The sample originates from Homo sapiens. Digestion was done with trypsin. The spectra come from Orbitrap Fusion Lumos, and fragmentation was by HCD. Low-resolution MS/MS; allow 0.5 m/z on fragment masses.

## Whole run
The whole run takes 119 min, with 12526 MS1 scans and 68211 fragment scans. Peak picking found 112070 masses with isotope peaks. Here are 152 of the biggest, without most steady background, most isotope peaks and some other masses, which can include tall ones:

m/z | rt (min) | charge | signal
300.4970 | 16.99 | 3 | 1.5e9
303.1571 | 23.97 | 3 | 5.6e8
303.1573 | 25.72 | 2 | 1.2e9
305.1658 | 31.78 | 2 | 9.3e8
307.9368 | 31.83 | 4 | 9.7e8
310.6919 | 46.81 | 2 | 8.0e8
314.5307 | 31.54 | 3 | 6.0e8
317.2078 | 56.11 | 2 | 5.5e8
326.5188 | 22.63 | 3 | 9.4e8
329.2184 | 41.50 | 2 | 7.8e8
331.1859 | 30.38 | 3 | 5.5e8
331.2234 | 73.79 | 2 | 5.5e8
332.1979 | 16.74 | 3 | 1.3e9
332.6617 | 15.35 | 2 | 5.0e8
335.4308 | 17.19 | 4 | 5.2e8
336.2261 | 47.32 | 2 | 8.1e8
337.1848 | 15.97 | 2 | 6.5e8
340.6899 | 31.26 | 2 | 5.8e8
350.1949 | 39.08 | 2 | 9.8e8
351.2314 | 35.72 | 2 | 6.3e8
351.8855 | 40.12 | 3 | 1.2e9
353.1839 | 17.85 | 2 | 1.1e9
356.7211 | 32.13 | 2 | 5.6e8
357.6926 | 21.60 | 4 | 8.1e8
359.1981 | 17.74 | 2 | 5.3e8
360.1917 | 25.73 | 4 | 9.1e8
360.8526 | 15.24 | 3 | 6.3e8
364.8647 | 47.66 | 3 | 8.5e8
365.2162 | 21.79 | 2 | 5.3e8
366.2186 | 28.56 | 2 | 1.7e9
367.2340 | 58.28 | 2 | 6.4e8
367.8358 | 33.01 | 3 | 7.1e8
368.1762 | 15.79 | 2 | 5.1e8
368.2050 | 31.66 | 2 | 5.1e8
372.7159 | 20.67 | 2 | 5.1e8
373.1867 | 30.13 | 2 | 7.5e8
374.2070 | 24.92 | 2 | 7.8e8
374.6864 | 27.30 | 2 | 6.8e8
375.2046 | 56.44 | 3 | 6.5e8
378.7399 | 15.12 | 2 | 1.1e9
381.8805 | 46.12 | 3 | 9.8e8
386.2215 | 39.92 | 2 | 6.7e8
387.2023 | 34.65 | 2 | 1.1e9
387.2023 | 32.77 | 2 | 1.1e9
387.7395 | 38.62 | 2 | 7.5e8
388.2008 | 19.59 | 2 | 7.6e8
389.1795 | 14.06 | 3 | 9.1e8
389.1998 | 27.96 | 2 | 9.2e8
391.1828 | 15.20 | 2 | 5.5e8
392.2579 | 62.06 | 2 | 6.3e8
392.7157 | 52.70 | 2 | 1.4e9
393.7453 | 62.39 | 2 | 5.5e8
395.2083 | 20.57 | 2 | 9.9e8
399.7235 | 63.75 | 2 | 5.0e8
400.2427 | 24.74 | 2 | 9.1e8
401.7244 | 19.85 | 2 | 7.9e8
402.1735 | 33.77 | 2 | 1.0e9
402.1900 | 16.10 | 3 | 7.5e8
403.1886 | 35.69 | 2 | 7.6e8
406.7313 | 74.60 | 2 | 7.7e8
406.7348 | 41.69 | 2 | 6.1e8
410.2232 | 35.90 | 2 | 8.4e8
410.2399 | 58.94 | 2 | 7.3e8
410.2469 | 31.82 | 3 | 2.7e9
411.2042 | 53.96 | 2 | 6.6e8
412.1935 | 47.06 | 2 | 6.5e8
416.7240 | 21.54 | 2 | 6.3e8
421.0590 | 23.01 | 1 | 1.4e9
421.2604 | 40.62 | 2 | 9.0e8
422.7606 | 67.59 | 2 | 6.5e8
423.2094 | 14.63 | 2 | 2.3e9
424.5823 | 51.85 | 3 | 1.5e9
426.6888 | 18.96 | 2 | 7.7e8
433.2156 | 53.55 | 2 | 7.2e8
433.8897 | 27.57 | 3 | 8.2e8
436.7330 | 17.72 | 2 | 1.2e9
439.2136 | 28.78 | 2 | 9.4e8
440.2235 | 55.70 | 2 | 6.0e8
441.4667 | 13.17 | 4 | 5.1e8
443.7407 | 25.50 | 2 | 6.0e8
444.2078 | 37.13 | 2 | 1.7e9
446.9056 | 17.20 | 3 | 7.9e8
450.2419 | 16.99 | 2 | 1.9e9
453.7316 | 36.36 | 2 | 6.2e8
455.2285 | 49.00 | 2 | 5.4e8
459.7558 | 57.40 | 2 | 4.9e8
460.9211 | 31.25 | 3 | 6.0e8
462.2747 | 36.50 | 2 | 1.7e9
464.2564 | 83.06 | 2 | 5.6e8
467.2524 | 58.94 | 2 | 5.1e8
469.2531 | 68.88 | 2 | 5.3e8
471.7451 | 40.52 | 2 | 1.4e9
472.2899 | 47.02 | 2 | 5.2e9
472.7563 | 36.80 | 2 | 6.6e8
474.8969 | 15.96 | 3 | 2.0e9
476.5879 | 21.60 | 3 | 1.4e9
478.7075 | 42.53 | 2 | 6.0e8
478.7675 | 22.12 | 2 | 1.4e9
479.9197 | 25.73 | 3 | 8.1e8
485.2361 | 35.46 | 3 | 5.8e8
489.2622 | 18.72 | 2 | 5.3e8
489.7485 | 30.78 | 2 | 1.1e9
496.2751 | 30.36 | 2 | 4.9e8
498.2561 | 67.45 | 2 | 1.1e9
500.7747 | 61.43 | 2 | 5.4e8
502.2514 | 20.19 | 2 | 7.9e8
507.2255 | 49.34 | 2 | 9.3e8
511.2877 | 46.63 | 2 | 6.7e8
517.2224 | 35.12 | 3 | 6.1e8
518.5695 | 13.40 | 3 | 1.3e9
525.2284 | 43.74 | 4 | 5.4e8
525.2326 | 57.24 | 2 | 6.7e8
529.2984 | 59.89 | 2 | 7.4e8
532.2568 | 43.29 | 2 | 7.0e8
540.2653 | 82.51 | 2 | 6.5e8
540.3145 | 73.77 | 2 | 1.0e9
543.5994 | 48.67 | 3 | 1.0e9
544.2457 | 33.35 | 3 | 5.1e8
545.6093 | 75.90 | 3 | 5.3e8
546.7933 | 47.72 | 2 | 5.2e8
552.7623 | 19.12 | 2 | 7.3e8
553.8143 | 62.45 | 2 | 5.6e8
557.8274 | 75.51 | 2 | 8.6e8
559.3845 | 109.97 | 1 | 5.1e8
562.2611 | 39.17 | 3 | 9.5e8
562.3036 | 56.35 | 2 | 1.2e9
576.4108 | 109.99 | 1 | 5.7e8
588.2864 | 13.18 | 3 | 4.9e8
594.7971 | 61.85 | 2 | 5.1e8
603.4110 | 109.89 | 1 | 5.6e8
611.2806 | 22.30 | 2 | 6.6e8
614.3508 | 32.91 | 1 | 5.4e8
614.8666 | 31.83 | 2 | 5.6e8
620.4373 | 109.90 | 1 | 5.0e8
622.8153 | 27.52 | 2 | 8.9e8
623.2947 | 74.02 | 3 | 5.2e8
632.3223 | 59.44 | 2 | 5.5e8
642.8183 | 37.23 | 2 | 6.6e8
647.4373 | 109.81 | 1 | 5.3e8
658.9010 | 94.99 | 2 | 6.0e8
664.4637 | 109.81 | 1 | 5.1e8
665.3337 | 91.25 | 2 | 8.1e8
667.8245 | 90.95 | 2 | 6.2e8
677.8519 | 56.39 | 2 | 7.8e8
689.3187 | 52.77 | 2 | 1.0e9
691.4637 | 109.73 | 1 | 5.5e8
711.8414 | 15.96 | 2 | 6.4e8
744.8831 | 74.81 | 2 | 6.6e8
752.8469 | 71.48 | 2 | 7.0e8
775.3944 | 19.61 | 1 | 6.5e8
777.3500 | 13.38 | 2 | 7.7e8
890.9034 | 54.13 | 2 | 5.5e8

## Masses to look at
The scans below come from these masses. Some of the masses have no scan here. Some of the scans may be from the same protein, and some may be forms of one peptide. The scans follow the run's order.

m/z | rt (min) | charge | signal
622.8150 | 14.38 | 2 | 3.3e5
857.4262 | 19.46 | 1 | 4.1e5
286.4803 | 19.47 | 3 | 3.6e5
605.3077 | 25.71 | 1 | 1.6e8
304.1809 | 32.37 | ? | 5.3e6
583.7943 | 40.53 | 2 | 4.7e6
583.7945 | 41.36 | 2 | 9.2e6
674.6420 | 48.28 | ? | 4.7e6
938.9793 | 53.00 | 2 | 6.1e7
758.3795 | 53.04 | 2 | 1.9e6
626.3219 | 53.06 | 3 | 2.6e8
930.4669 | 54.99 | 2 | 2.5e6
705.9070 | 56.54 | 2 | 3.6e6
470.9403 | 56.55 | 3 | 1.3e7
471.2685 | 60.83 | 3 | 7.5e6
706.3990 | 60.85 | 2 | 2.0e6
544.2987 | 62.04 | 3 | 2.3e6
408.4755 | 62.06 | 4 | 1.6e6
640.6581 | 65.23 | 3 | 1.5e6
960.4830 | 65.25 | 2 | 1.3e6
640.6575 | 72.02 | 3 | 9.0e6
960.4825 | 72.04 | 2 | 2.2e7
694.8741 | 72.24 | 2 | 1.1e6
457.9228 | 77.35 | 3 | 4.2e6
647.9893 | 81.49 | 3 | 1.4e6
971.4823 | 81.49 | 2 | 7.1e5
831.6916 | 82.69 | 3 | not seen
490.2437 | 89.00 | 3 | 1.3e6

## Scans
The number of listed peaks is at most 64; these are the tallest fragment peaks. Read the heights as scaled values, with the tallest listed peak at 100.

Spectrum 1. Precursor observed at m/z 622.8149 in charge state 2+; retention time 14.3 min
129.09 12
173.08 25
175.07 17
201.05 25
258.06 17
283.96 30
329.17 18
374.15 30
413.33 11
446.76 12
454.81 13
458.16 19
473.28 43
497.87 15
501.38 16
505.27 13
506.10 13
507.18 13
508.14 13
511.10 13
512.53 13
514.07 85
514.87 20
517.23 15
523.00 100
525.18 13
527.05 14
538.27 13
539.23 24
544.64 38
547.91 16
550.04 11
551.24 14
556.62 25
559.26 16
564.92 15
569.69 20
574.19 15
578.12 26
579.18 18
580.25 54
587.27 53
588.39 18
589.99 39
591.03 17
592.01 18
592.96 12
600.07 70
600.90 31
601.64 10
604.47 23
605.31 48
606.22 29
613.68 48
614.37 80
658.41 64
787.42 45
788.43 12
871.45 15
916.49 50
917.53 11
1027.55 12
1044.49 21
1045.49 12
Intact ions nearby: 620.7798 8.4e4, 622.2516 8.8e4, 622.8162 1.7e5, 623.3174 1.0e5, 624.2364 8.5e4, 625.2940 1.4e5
Match: AEQEEGKVAQR
Chance of being right: 99%
Other possibilities: none found
Peak labels: 173.08: a2, 175.07: y1, 201.05: b2, 329.17: b3, 374.15: y3, 458.16: b4, 473.28: y4, 523.00: y9^2, 587.27: b5 or y10^2, 613.68: p-18^2, 658.41: y6, 787.42: y7, 788.43: y7 M+1, 871.45: b8, 916.49: y8, 917.53: y8 M+1, 1044.49: y9, 1045.49: y9 M+1

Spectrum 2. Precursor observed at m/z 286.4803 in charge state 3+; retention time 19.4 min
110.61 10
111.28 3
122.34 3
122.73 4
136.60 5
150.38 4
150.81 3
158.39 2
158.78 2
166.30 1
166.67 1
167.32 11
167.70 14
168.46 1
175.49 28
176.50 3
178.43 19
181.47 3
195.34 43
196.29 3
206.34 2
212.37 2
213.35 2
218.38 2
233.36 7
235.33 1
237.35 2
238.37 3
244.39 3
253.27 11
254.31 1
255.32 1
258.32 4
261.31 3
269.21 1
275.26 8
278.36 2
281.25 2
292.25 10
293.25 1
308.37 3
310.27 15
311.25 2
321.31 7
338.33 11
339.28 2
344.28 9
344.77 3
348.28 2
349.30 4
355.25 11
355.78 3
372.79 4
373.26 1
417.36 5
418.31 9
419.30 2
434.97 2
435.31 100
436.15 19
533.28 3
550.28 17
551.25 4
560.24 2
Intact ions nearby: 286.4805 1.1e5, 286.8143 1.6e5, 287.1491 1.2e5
Match: LGHDPYR
Chance of being right: 99%
Other possibilities: none found
Peak labels: 308.37: b3, 338.33: y2, 344.28: y5^2, 372.79: y6^2, 418.31: y3-17, 419.30: y3-17 M+1, 435.31: y3, 436.15: y3 M+1, 550.28: y4, 551.25: y4 M+1

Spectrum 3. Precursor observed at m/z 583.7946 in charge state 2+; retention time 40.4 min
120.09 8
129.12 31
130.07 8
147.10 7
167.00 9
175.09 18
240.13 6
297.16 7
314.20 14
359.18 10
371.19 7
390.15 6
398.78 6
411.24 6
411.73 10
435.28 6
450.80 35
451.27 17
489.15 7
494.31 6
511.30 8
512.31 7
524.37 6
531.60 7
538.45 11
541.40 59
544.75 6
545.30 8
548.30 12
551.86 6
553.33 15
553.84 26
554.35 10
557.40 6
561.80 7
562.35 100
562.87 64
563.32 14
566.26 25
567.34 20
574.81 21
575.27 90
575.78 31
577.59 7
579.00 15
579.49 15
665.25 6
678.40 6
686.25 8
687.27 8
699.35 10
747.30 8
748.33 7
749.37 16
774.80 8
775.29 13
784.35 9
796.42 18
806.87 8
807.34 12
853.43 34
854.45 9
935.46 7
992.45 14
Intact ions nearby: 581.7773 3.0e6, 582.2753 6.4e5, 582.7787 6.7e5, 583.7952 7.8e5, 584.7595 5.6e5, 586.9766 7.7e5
Match: (carb)-NRGPPPSWGR
Chance of being right: 50%
Other possibilities: something else, probability 50%
Peak labels: 175.09: y1, 297.16: b2-17, 314.20: b2, 371.19: b3, 398.78: y7^2, 451.27: b4-17, 548.30: b5-17, 575.27: p-18^2, 699.35: y6, 749.37: b7, 796.42: y7, 853.43: y8, 854.45: y8 M+1, 935.46: b8, 992.45: b9

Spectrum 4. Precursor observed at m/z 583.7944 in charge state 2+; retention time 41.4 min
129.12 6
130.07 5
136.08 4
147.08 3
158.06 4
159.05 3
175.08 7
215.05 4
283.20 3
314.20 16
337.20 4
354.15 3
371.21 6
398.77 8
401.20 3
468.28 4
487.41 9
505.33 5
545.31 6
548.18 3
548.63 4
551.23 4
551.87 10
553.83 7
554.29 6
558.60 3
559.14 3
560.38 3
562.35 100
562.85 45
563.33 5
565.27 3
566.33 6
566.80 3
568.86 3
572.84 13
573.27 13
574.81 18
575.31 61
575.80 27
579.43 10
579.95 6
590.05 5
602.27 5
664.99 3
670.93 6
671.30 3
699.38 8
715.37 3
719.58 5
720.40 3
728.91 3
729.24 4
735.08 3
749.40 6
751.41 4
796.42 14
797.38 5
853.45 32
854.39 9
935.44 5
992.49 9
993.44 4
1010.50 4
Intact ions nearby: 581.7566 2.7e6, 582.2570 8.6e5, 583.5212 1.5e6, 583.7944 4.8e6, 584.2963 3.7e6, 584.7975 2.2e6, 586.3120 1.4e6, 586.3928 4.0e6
Match: (carb)-NRGPPPSWGR
Chance of being right: 80%
Other possibilities: something else, probability 20%
Peak labels: 158.06: b1, 175.08: y1, 314.20: b2, 354.15: b3-17, 371.21: b3, 398.77: y7^2, 401.20: y3-17, 468.28: b4, 565.27: b5, 574.81: p-18^2, 602.27: y5, 699.38: y6, 749.40: b7, 796.42: y7, 797.38: y7 M+1, 853.45: y8, 854.39: y8 M+1, 935.44: b8, 992.49: b9, 993.44: b9 M+1

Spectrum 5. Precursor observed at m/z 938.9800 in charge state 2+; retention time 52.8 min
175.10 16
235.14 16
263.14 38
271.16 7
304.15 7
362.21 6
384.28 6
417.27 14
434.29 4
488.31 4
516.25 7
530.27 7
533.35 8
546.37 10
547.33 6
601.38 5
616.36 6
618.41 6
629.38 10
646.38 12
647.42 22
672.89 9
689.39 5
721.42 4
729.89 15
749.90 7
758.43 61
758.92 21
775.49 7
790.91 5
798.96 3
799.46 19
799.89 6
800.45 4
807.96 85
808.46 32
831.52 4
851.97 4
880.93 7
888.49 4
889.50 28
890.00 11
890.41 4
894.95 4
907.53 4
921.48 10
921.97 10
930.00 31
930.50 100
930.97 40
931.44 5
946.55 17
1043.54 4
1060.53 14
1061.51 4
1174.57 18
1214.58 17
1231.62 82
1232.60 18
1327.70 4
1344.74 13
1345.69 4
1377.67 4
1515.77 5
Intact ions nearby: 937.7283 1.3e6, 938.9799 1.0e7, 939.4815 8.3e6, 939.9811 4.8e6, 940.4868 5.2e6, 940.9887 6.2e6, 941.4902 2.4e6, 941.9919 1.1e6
Match: VYVGNLGNNGNKTELER
Chance of being right: 99%
Other possibilities: none found
Peak labels: 175.10: y1, 235.14: a2, 263.14: b2, 304.15: y2, 362.21: b3, 417.27: y3, 516.25: b5-17, 533.35: b5, 546.37: y4, 618.41: a6, 629.38: b6-17 or y5-18, 646.38: b6, 647.42: y5, 672.89: y12^2, 729.89: y13^2, 758.43: y14^2 or y6-17, 775.49: y6, 798.96: y15-18^2, 799.46: b8-18, 807.96: y15^2, 851.97: b16^2, 889.50: y7, 930.00: p-18^2, 931.44: b9, 946.55: y8, 1043.54: y9-17, 1060.53: y9, 1061.51: y9 M+1, 1174.57: y10, 1214.58: y11-17, 1231.62: y11, 1232.60: y11 M+1, 1327.70: y12-17, 1344.74: y12, 1345.69: y12 M+1, 1515.77: y14

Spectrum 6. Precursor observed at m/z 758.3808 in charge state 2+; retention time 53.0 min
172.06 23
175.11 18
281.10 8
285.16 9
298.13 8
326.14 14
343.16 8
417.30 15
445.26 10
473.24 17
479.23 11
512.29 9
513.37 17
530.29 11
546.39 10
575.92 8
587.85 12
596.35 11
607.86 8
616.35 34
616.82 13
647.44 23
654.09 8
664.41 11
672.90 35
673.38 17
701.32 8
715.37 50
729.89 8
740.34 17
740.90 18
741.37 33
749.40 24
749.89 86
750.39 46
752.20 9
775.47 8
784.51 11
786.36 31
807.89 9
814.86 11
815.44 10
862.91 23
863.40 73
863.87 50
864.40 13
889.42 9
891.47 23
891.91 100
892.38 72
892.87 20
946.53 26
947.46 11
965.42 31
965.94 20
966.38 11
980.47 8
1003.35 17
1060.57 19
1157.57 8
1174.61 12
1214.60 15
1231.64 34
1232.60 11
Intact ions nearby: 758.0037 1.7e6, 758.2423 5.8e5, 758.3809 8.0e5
Compared with scan 5, the neutral mass is about 361.20 Da lighter. The peaks in common include that scan's y6, y7, y8, y9, y10, y11, y12^2 and y13^2. Moved by the same mass: scan 5's b5 to 172.06 (b2 here), b6 to 285.16 (b3 here).
Match: GNLGNNGNKTELER
Chance of being right: 99%
Other possibilities: none found
Peak labels: 172.06: b2, 175.11: y1, 285.16: b3, 417.30: y3, 445.26: y7^2, 546.39: y4, 587.85: y10^2, 616.35: y11^2, 647.44: y5, 672.90: y12^2, 729.89: y13^2, 741.37: b8, 749.40: p-18^2, 775.47: y6, 889.42: y7, 946.53: y8, 947.46: y8 M+1, 1060.57: y9, 1157.57: y10-17, 1174.61: y10, 1214.60: y11-17, 1231.64: y11, 1232.60: y11 M+1

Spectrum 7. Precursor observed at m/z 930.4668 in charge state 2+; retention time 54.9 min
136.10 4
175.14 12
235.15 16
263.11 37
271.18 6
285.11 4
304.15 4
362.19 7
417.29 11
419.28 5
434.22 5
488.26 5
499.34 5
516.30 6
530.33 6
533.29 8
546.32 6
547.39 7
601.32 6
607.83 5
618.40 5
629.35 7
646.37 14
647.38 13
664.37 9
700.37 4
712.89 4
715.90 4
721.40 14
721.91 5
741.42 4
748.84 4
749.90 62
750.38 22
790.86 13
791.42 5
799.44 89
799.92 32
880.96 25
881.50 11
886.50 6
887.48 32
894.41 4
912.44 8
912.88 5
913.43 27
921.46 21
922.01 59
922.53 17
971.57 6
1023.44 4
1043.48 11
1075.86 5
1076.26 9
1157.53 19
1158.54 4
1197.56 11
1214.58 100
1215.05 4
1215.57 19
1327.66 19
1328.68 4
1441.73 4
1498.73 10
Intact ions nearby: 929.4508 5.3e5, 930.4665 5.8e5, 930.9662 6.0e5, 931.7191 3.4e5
Against scan 5, the neutral mass is about 17.03 Da lighter. Recurring here: that scan's b3, b5, b6, y1, y2, y3, y4 and y5. Moved by the same mass, divided by the ion's charge: scan 5's y9 to 1043.48, y10 to 1157.53, y11 to 1214.58, y12 to 1327.66, y12^2 to 664.37.
Match: VYVGNLGNNGN(-nh3)KTELER
Chance of being right: 55%
Other possibilities: VYVGNLGNN(-nh3)GNKTELER, probability 10%; VYVGNLGN(-nh3)NGNKTELER, probability 10%; something else, probability 25%
The doubt is over which residue is modified.
Peak labels (first sequence): 136.10: Imm-Y, 175.14: y1, 235.15: a2, 263.11: b2, 304.15: y2, 362.19: b3, 417.29: y3, 419.28: b4, 516.30: b5-17, 533.29: b5, 546.32: y4, 618.40: a6, 646.37: b6, 647.38: y5, 664.37: y12^2, 721.40: y13^2, 749.90: y14^2, 790.86: y15-18^2 or y15-17^2, 799.44: y15^2 or b8-18, 880.96: y16^2, 912.44: y8-17, 913.43: b9-18, 921.46: p-18^2, 971.57: b10-17, 1043.48: y9, 1157.53: y10, 1158.54: y10 M+1, 1197.56: y11-17, 1214.58: y11, 1327.66: y12, 1328.68: y12 M+1, 1441.73: y13, 1498.73: y14

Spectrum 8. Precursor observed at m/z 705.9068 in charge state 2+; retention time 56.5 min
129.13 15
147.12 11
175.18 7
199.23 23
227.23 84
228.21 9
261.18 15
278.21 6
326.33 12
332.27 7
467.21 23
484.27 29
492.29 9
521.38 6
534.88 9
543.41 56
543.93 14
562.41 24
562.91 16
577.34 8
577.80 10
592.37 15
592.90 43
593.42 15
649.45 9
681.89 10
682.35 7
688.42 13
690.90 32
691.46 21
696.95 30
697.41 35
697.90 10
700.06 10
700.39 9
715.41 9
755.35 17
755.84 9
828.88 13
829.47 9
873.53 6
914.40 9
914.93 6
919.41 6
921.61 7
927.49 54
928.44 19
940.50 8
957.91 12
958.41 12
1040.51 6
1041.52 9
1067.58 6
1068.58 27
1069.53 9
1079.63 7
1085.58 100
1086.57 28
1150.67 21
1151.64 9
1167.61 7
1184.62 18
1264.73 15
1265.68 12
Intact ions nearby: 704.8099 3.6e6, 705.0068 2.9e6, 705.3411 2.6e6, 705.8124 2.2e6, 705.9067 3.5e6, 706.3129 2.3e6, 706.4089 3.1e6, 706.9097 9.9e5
Match: LLVPDRINGTANK
Chance of being right: 99%
Other possibilities: none found
Peak labels: 129.13: y1-18, 147.12: y1, 199.23: a2, 227.23: b2, 261.18: y2, 326.33: b3, 332.27: y3, 521.38: b5-17, 543.41: y10^2, 592.90: y11^2, 649.45: y12^2, 696.95: p-18^2, 700.39: y7-17, 873.53: y8, 921.61: b8, 1067.58: y10-18, 1068.58: y10-17, 1069.53: y10-17 M+1, 1079.63: b10, 1085.58: y10, 1086.57: y10 M+1, 1150.67: b11, 1151.64: b11 M+1, 1167.61: y11-17, 1184.62: y11, 1264.73: b12, 1265.68: b12 M+1

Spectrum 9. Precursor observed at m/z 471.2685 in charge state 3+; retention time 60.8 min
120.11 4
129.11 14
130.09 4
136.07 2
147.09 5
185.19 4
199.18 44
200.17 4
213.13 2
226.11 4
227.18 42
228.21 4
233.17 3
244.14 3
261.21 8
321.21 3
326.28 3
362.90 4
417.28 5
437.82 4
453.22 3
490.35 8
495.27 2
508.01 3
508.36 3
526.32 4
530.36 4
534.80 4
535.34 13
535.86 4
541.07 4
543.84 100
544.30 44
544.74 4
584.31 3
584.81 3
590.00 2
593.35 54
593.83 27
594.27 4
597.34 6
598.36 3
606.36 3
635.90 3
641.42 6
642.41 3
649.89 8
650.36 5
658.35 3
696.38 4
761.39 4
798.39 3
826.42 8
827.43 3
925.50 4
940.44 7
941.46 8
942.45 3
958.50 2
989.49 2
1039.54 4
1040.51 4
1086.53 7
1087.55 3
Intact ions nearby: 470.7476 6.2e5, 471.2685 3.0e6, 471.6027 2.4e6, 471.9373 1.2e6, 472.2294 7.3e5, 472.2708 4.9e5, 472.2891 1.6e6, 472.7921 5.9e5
Against scan 8, this peptide measures about 0.98 Da heavier. Shared peaks include that scan's b2, b3, y1, y2, y10^2, y11^2 and y12^2.
Match: LLVPDRIN(deam)GTANK
Chance of being right: 95%
Other possibilities: none found
Peak labels: 129.11: y1-18, 147.09: y1, 199.18: a2, 227.18: b2, 244.14: y2-17, 261.21: y2, 326.28: b3, 437.82: y8^2, 495.27: y9^2, 543.84: y10^2, 593.35: y11^2, 649.89: y12^2, 989.49: y9, 1086.53: y10, 1087.55: y10 M+1

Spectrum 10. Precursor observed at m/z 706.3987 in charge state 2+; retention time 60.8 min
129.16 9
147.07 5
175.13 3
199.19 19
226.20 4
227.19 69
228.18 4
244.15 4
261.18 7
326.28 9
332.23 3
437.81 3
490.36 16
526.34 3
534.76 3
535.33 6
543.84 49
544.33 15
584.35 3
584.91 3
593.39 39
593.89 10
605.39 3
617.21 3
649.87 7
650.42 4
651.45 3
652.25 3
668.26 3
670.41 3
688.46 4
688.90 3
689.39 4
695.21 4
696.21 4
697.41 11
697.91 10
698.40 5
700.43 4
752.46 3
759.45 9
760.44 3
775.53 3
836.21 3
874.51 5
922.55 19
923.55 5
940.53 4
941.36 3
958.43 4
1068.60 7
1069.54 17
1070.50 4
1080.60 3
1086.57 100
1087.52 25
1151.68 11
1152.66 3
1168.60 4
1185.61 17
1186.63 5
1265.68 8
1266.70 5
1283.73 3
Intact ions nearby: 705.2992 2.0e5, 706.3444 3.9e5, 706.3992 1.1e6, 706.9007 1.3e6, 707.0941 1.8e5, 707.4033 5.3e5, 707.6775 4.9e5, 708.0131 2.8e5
The same neutral mass as scan 9, in a different charge state and at about the same time. The peaks in common include scan 9's b3, y1, y2, y8^2, y10, y10^2, y11^2 and y12^2.
Match: LLVPDRIN(deam)GTANK
Chance of being right: 99%
Other possibilities: none found
Peak labels: 129.16: y1-18, 147.07: y1, 199.19: a2, 227.19: b2, 244.15: y2-17, 261.18: y2, 326.28: b3, 332.23: y3, 437.81: y8^2, 490.36: y5, 543.84: y10^2, 593.39: y11^2, 605.39: y6, 649.87: y12^2, 697.41: p-18^2, 700.43: y7-18, 874.51: y8, 922.55: b8, 923.55: b8 M+1, 1068.60: y10-18, 1069.54: y10-17, 1070.50: y10-17 M+1, 1080.60: b10, 1086.57: y10, 1087.52: y10 M+1, 1151.68: b11, 1152.66: b11 M+1, 1168.60: y11-17, 1185.61: y11, 1186.63: y11 M+1, 1265.68: b12, 1266.70: b12 M+1

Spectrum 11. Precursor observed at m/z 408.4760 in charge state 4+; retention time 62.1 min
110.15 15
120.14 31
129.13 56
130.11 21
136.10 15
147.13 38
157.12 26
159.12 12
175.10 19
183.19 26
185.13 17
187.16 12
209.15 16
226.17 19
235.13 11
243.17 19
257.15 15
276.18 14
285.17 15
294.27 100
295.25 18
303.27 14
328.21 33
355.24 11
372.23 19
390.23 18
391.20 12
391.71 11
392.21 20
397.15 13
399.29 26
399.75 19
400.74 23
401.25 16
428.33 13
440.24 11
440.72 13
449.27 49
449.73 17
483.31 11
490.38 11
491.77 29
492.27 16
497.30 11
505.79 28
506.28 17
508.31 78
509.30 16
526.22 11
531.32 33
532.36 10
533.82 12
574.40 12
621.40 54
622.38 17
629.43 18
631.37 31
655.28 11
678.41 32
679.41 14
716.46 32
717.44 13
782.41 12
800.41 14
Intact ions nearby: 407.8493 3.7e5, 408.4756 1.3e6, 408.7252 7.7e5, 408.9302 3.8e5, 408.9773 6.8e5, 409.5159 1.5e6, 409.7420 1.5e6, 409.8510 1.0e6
Match: NKEGNKEPILVDFK
Chance of being right: 99%
Other possibilities: none found
Peak labels: 120.14: Imm-F, 129.13: y1-18, 147.13: y1, 226.17: b2-17, 243.17: b2, 276.18: y2-18, 294.27: y2, 355.24: b3-17, 372.23: b3, 400.74: b7^2, 449.27: b8^2, 505.79: b9^2, 508.31: y4, 509.30: y4 M+1, 526.22: b5-17, 621.40: y5, 622.38: y5 M+1, 716.46: y6-18, 782.41: b7-18, 800.41: b7

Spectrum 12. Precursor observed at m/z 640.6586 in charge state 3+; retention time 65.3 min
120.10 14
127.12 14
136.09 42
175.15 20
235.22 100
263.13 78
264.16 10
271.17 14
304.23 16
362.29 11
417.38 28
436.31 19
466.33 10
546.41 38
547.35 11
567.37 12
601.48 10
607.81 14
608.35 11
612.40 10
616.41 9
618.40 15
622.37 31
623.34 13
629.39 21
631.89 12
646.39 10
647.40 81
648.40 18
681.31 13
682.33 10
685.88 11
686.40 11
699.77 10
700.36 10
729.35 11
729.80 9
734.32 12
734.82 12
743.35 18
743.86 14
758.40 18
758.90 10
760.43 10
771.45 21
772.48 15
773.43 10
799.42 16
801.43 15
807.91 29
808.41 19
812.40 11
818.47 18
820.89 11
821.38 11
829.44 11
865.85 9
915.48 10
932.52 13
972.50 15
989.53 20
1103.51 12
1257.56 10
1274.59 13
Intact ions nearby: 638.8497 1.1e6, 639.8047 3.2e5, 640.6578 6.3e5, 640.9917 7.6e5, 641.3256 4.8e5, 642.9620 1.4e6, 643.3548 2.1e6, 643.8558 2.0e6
Relative to scan 5, the neutral mass is about 43.01 Da heavier. Shared peaks include scan 5's b2, b3, b6, y1, y2, y3, y4 and y5. Shifted by that mass: that scan's y6 to 818.47, y7 to 932.52, y8 to 989.53, y9 to 1103.51, y11 to 1274.59.
Match: VYVGNLGNNGNK(carb)TELER
Chance of being right: 90%
Other possibilities: none found
Peak labels: 136.09: Imm-Y, 175.15: y1, 235.22: a2, 263.13: b2, 304.23: y2, 362.29: b3, 417.38: y3, 466.33: b9^2, 546.41: y4, 547.35: y4 M+1, 618.40: a6, 646.39: b6, 647.40: y5, 648.40: y5 M+1, 686.40: b7-17, 799.42: b8-18, 801.43: y6-17, 818.47: y6, 829.44: y15^2, 915.48: y7-17, 932.52: y7, 972.50: y8-17, 989.53: y8, 1103.51: y9, 1274.59: y11

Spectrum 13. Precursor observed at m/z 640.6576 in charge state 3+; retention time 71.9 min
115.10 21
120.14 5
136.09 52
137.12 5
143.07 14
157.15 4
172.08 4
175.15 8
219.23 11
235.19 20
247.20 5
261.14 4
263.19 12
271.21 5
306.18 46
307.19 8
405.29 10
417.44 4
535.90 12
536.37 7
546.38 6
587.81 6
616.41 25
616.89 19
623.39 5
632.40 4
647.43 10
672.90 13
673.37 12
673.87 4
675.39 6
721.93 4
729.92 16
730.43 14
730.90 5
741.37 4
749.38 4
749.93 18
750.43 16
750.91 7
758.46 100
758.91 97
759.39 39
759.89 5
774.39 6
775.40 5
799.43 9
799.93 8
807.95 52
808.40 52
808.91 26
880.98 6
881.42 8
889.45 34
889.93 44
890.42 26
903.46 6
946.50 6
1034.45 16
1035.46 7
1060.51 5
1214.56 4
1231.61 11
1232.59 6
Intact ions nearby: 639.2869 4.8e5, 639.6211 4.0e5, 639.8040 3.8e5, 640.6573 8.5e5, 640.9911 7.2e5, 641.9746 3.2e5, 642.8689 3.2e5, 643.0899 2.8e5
Same precursor as scan 12, but 7 min later. A modification may sit on another residue here, which would move the fragments between the two sites. Recurring here: scan 12's y1, y3, y4 and y5.
Match: (carb)-VYVGNLGNNGNKTELER
Chance of being right: 85%
Other possibilities: something else, probability 15%
Peak labels: 115.10: a1, 136.09: Imm-Y, 143.07: b1, 157.15: y1-18, 175.15: y1, 306.18: b2, 405.29: b3, 417.44: y3, 546.38: y4, 587.81: y10^2, 616.41: y11^2, 647.43: y5, 672.90: y12^2, 729.92: y13^2, 749.38: y14-18^2, 758.46: y14^2, 799.93: b15-18^2, 808.40: y15^2, 889.45: y7, 889.93: y16^2, 946.50: y8, 1060.51: y9, 1214.56: y11-17, 1231.61: y11, 1232.59: y11 M+1

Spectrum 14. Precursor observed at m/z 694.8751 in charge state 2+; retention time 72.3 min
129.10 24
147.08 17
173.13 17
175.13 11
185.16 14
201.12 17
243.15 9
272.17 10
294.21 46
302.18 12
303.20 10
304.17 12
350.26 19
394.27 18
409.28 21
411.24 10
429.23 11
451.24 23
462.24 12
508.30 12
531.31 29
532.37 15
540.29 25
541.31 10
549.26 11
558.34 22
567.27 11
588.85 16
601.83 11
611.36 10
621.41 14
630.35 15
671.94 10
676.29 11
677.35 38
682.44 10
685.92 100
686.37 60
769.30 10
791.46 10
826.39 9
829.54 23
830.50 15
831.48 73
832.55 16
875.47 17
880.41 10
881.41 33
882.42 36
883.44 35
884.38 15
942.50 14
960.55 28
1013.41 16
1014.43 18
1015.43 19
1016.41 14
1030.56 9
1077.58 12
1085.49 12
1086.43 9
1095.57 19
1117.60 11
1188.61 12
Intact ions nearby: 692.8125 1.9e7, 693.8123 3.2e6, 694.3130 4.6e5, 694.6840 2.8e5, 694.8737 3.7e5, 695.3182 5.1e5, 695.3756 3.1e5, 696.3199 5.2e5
Compared with scan 11, the neutral mass is about 242.14 Da lighter. Recurring here: that scan's y1, y2, y4 and y5. Moved by the same mass: that scan's b7 to 558.34 (b5 here).
Match: EGNKEPILVDFK
Chance of being right: 99%
Other possibilities: none found
Peak labels: 129.10: y1-18, 147.08: y1, 294.21: y2, 409.28: y3, 411.24: b4-18, 429.23: b4, 508.30: y4, 540.29: b5-18, 558.34: b5, 601.83: y10^2, 621.41: y5, 630.35: y11^2, 685.92: p-18^2, 831.48: y7, 832.55: y7 M+1, 881.41: b8, 942.50: y8-18, 960.55: y8, 1077.58: b10-18, 1095.57: b10

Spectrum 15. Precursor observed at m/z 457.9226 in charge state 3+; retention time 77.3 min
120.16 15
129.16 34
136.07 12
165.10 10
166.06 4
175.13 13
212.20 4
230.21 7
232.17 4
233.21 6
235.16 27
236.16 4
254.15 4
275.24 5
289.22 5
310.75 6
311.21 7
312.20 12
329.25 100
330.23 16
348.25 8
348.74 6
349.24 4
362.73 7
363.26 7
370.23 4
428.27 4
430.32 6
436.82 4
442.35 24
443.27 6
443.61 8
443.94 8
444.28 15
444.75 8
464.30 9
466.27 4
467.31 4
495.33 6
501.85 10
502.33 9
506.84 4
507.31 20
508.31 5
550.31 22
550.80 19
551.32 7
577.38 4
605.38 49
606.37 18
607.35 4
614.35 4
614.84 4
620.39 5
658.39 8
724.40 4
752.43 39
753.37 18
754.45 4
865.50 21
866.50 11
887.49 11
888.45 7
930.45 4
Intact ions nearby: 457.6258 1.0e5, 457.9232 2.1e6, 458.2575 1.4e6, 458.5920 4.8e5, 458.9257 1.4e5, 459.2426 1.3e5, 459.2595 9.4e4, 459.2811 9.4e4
Match: (carb)-TKPHLFYIPGR
Chance of being right: 80%
Other possibilities: something else, probability 20%
Peak labels: 120.16: Imm-F, 136.07: Imm-Y, 165.10: y3^2, 175.13: y1, 232.17: y2, 254.15: b4^2, 310.75: b5^2, 312.20: y3-17, 329.25: y3, 370.23: b3, 442.35: y4, 443.27: y4 M+1, 501.85: y8^2, 507.31: b4, 508.31: b4 M+1, 550.31: y9^2, 605.38: y5, 606.37: y5 M+1, 614.35: y10^2, 620.39: b5, 752.43: y6, 753.37: y6 M+1, 865.50: y7, 866.50: y7 M+1, 930.45: b7

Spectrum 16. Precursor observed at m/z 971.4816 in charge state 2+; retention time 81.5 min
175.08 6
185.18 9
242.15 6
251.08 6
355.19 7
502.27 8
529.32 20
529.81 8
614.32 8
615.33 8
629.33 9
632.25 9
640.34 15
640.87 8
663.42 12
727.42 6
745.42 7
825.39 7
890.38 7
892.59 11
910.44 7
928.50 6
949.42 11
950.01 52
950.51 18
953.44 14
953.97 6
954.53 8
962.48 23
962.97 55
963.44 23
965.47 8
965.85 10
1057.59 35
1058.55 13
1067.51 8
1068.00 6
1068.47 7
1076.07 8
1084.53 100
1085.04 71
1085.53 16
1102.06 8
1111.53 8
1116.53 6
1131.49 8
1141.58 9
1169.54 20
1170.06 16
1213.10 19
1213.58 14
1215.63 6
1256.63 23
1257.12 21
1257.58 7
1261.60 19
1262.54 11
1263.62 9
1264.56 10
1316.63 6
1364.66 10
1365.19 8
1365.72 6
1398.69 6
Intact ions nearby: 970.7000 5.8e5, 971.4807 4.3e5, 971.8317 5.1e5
Match: no peptide assigned

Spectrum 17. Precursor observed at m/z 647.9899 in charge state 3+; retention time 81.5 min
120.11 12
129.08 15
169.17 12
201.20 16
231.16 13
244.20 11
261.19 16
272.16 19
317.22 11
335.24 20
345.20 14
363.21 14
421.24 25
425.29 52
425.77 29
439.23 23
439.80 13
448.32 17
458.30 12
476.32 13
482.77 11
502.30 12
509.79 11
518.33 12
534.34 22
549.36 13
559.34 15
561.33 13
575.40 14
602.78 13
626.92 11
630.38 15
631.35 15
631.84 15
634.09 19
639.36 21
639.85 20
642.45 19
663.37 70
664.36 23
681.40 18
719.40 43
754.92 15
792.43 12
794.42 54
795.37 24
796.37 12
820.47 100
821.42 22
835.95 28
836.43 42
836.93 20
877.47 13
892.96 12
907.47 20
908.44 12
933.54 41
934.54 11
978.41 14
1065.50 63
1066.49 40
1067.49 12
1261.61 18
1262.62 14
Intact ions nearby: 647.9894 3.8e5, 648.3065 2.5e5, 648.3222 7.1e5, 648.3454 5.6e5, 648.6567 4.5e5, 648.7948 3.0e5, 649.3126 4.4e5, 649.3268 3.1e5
Match: (carb)-DLSGKHPVSALMEIC(cam)NK
Chance of being right: 70%
Other possibilities: something else, probability 30%
Peak labels: 244.20: a2 or y2-17, 261.19: y2, 272.16: b2, 421.24: y3, 439.23: b8^2, 482.77: b9^2, 518.33: b10^2, 534.34: y4, 631.35: y11^2 or b12-18^2, 663.37: y5, 681.40: b6, 792.43: y14^2, 794.42: y6, 795.37: y6 M+1, 835.95: y15^2, 877.47: b8, 907.47: y7, 908.44: y7 M+1, 978.41: y8, 1065.50: y9, 1066.49: y9 M+1, 1261.61: y11, 1262.62: y11 M+1

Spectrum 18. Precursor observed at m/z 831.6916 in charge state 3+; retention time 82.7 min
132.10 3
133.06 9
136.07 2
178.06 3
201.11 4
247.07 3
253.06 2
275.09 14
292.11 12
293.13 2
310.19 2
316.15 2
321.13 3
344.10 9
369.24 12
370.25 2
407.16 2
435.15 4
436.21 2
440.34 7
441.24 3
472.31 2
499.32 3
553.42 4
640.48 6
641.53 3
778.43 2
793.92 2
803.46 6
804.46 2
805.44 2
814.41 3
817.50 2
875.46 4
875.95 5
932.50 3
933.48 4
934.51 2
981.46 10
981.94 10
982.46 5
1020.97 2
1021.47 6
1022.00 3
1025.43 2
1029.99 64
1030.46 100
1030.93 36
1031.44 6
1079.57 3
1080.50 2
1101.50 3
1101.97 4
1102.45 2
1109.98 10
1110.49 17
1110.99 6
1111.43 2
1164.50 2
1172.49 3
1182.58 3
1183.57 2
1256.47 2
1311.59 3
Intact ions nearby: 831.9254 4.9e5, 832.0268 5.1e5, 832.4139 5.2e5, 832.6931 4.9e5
Match: GGC(cam)C(cam)PPDGPHFESYEYSLAPPR
Chance of being right: 99%
Other possibilities: none found
Peak labels: 136.07: Imm-Y, 247.07: a3, 275.09: b3, 369.24: y3, 370.25: y3 M+1, 407.16: a4, 435.15: b4, 436.21: b4 M+1, 440.34: y4, 553.42: y5, 640.48: y6, 641.53: y6 M+1, 803.46: y7, 804.46: y7 M+1, 875.46: y15^2, 932.50: y8, 981.46: y17^2, 1020.97: y18-18^2, 1030.46: y18^2, 1110.49: y19^2

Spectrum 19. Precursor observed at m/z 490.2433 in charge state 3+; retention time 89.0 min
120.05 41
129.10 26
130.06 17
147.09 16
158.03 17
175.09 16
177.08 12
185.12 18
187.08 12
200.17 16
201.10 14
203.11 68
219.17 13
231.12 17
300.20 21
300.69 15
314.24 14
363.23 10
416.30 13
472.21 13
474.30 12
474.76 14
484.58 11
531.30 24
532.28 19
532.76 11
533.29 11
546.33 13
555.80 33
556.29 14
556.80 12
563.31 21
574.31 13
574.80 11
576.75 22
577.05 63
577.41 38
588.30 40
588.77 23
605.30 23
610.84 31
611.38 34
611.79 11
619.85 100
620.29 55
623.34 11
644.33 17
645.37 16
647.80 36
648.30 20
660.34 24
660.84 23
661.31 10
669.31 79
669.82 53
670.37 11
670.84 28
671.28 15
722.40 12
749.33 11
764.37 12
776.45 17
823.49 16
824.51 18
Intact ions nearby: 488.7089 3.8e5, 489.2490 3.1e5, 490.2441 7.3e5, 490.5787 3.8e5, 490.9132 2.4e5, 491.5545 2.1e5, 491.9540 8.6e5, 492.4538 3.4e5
Match: no reliable match

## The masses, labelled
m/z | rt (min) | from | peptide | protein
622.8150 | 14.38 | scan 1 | AEQEEGKVAQR | PNN
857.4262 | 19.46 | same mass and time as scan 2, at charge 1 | LGHDPYR | SON
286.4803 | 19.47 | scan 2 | LGHDPYR | SON
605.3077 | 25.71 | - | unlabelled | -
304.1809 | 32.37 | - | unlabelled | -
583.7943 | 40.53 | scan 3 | (carb)-NRGPPPSWGR (only a guess) | SRSF3, if the peptide is right
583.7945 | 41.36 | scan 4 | (carb)-NRGPPPSWGR (uncertain) | SRSF3, if the peptide is right
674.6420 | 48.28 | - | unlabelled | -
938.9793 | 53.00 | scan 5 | VYVGNLGNNGNKTELER | SRSF3
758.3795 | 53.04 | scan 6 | GNLGNNGNKTELER | SRSF3
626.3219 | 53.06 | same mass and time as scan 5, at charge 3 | VYVGNLGNNGNKTELER | SRSF3
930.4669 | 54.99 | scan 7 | VYVGNLGNNGN(-nh3)KTELER (uncertain) | SRSF3, if the peptide is right
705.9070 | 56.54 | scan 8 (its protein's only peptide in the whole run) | LLVPDRINGTANK | CELF2 (rests on one peptide)
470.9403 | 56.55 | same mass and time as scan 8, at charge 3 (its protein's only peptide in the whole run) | LLVPDRINGTANK | CELF2 (rests on one peptide)
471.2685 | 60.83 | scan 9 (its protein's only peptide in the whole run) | LLVPDRIN(deam)GTANK | CELF2 (rests on one peptide)
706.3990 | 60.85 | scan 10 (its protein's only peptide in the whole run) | LLVPDRIN(deam)GTANK | CELF2 (rests on one peptide)
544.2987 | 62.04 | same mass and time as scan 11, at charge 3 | NKEGNKEPILVDFK | SON
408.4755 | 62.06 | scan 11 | NKEGNKEPILVDFK | SON
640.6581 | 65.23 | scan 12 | VYVGNLGNNGNK(carb)TELER | SRSF3
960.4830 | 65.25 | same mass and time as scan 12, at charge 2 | VYVGNLGNNGNK(carb)TELER | SRSF3
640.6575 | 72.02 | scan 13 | (carb)-VYVGNLGNNGNKTELER | SRSF3
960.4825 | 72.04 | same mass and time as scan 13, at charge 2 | (carb)-VYVGNLGNNGNKTELER | SRSF3
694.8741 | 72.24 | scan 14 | EGNKEPILVDFK | SON
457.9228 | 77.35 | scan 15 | (carb)-TKPHLFYIPGR (uncertain) | PNN, if the peptide is right
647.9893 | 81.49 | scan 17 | (carb)-DLSGKHPVSALMEIC(cam)NK (uncertain) | SON, if the peptide is right
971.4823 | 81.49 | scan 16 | unlabelled | -
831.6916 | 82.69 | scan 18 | GGC(cam)C(cam)PPDGPHFESYEYSLAPPR | ZC3H10
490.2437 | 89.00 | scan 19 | unlabelled | -

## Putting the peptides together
- Scans 2, 11 and 14: 3 peptides of Protein SON (SON, P18583). These scans cover residues 930-936 and 2327-2340 of its 2426 residues. Scan 17 may belong here too.
- Scans 5, 6, 12 and 13: 2 peptides of Serine/arginine-rich splicing factor 3 (SRSF3, P84103). These scans cover residues 12-28 of its 164 residues. Scans 3, 4 and 7 may belong here too.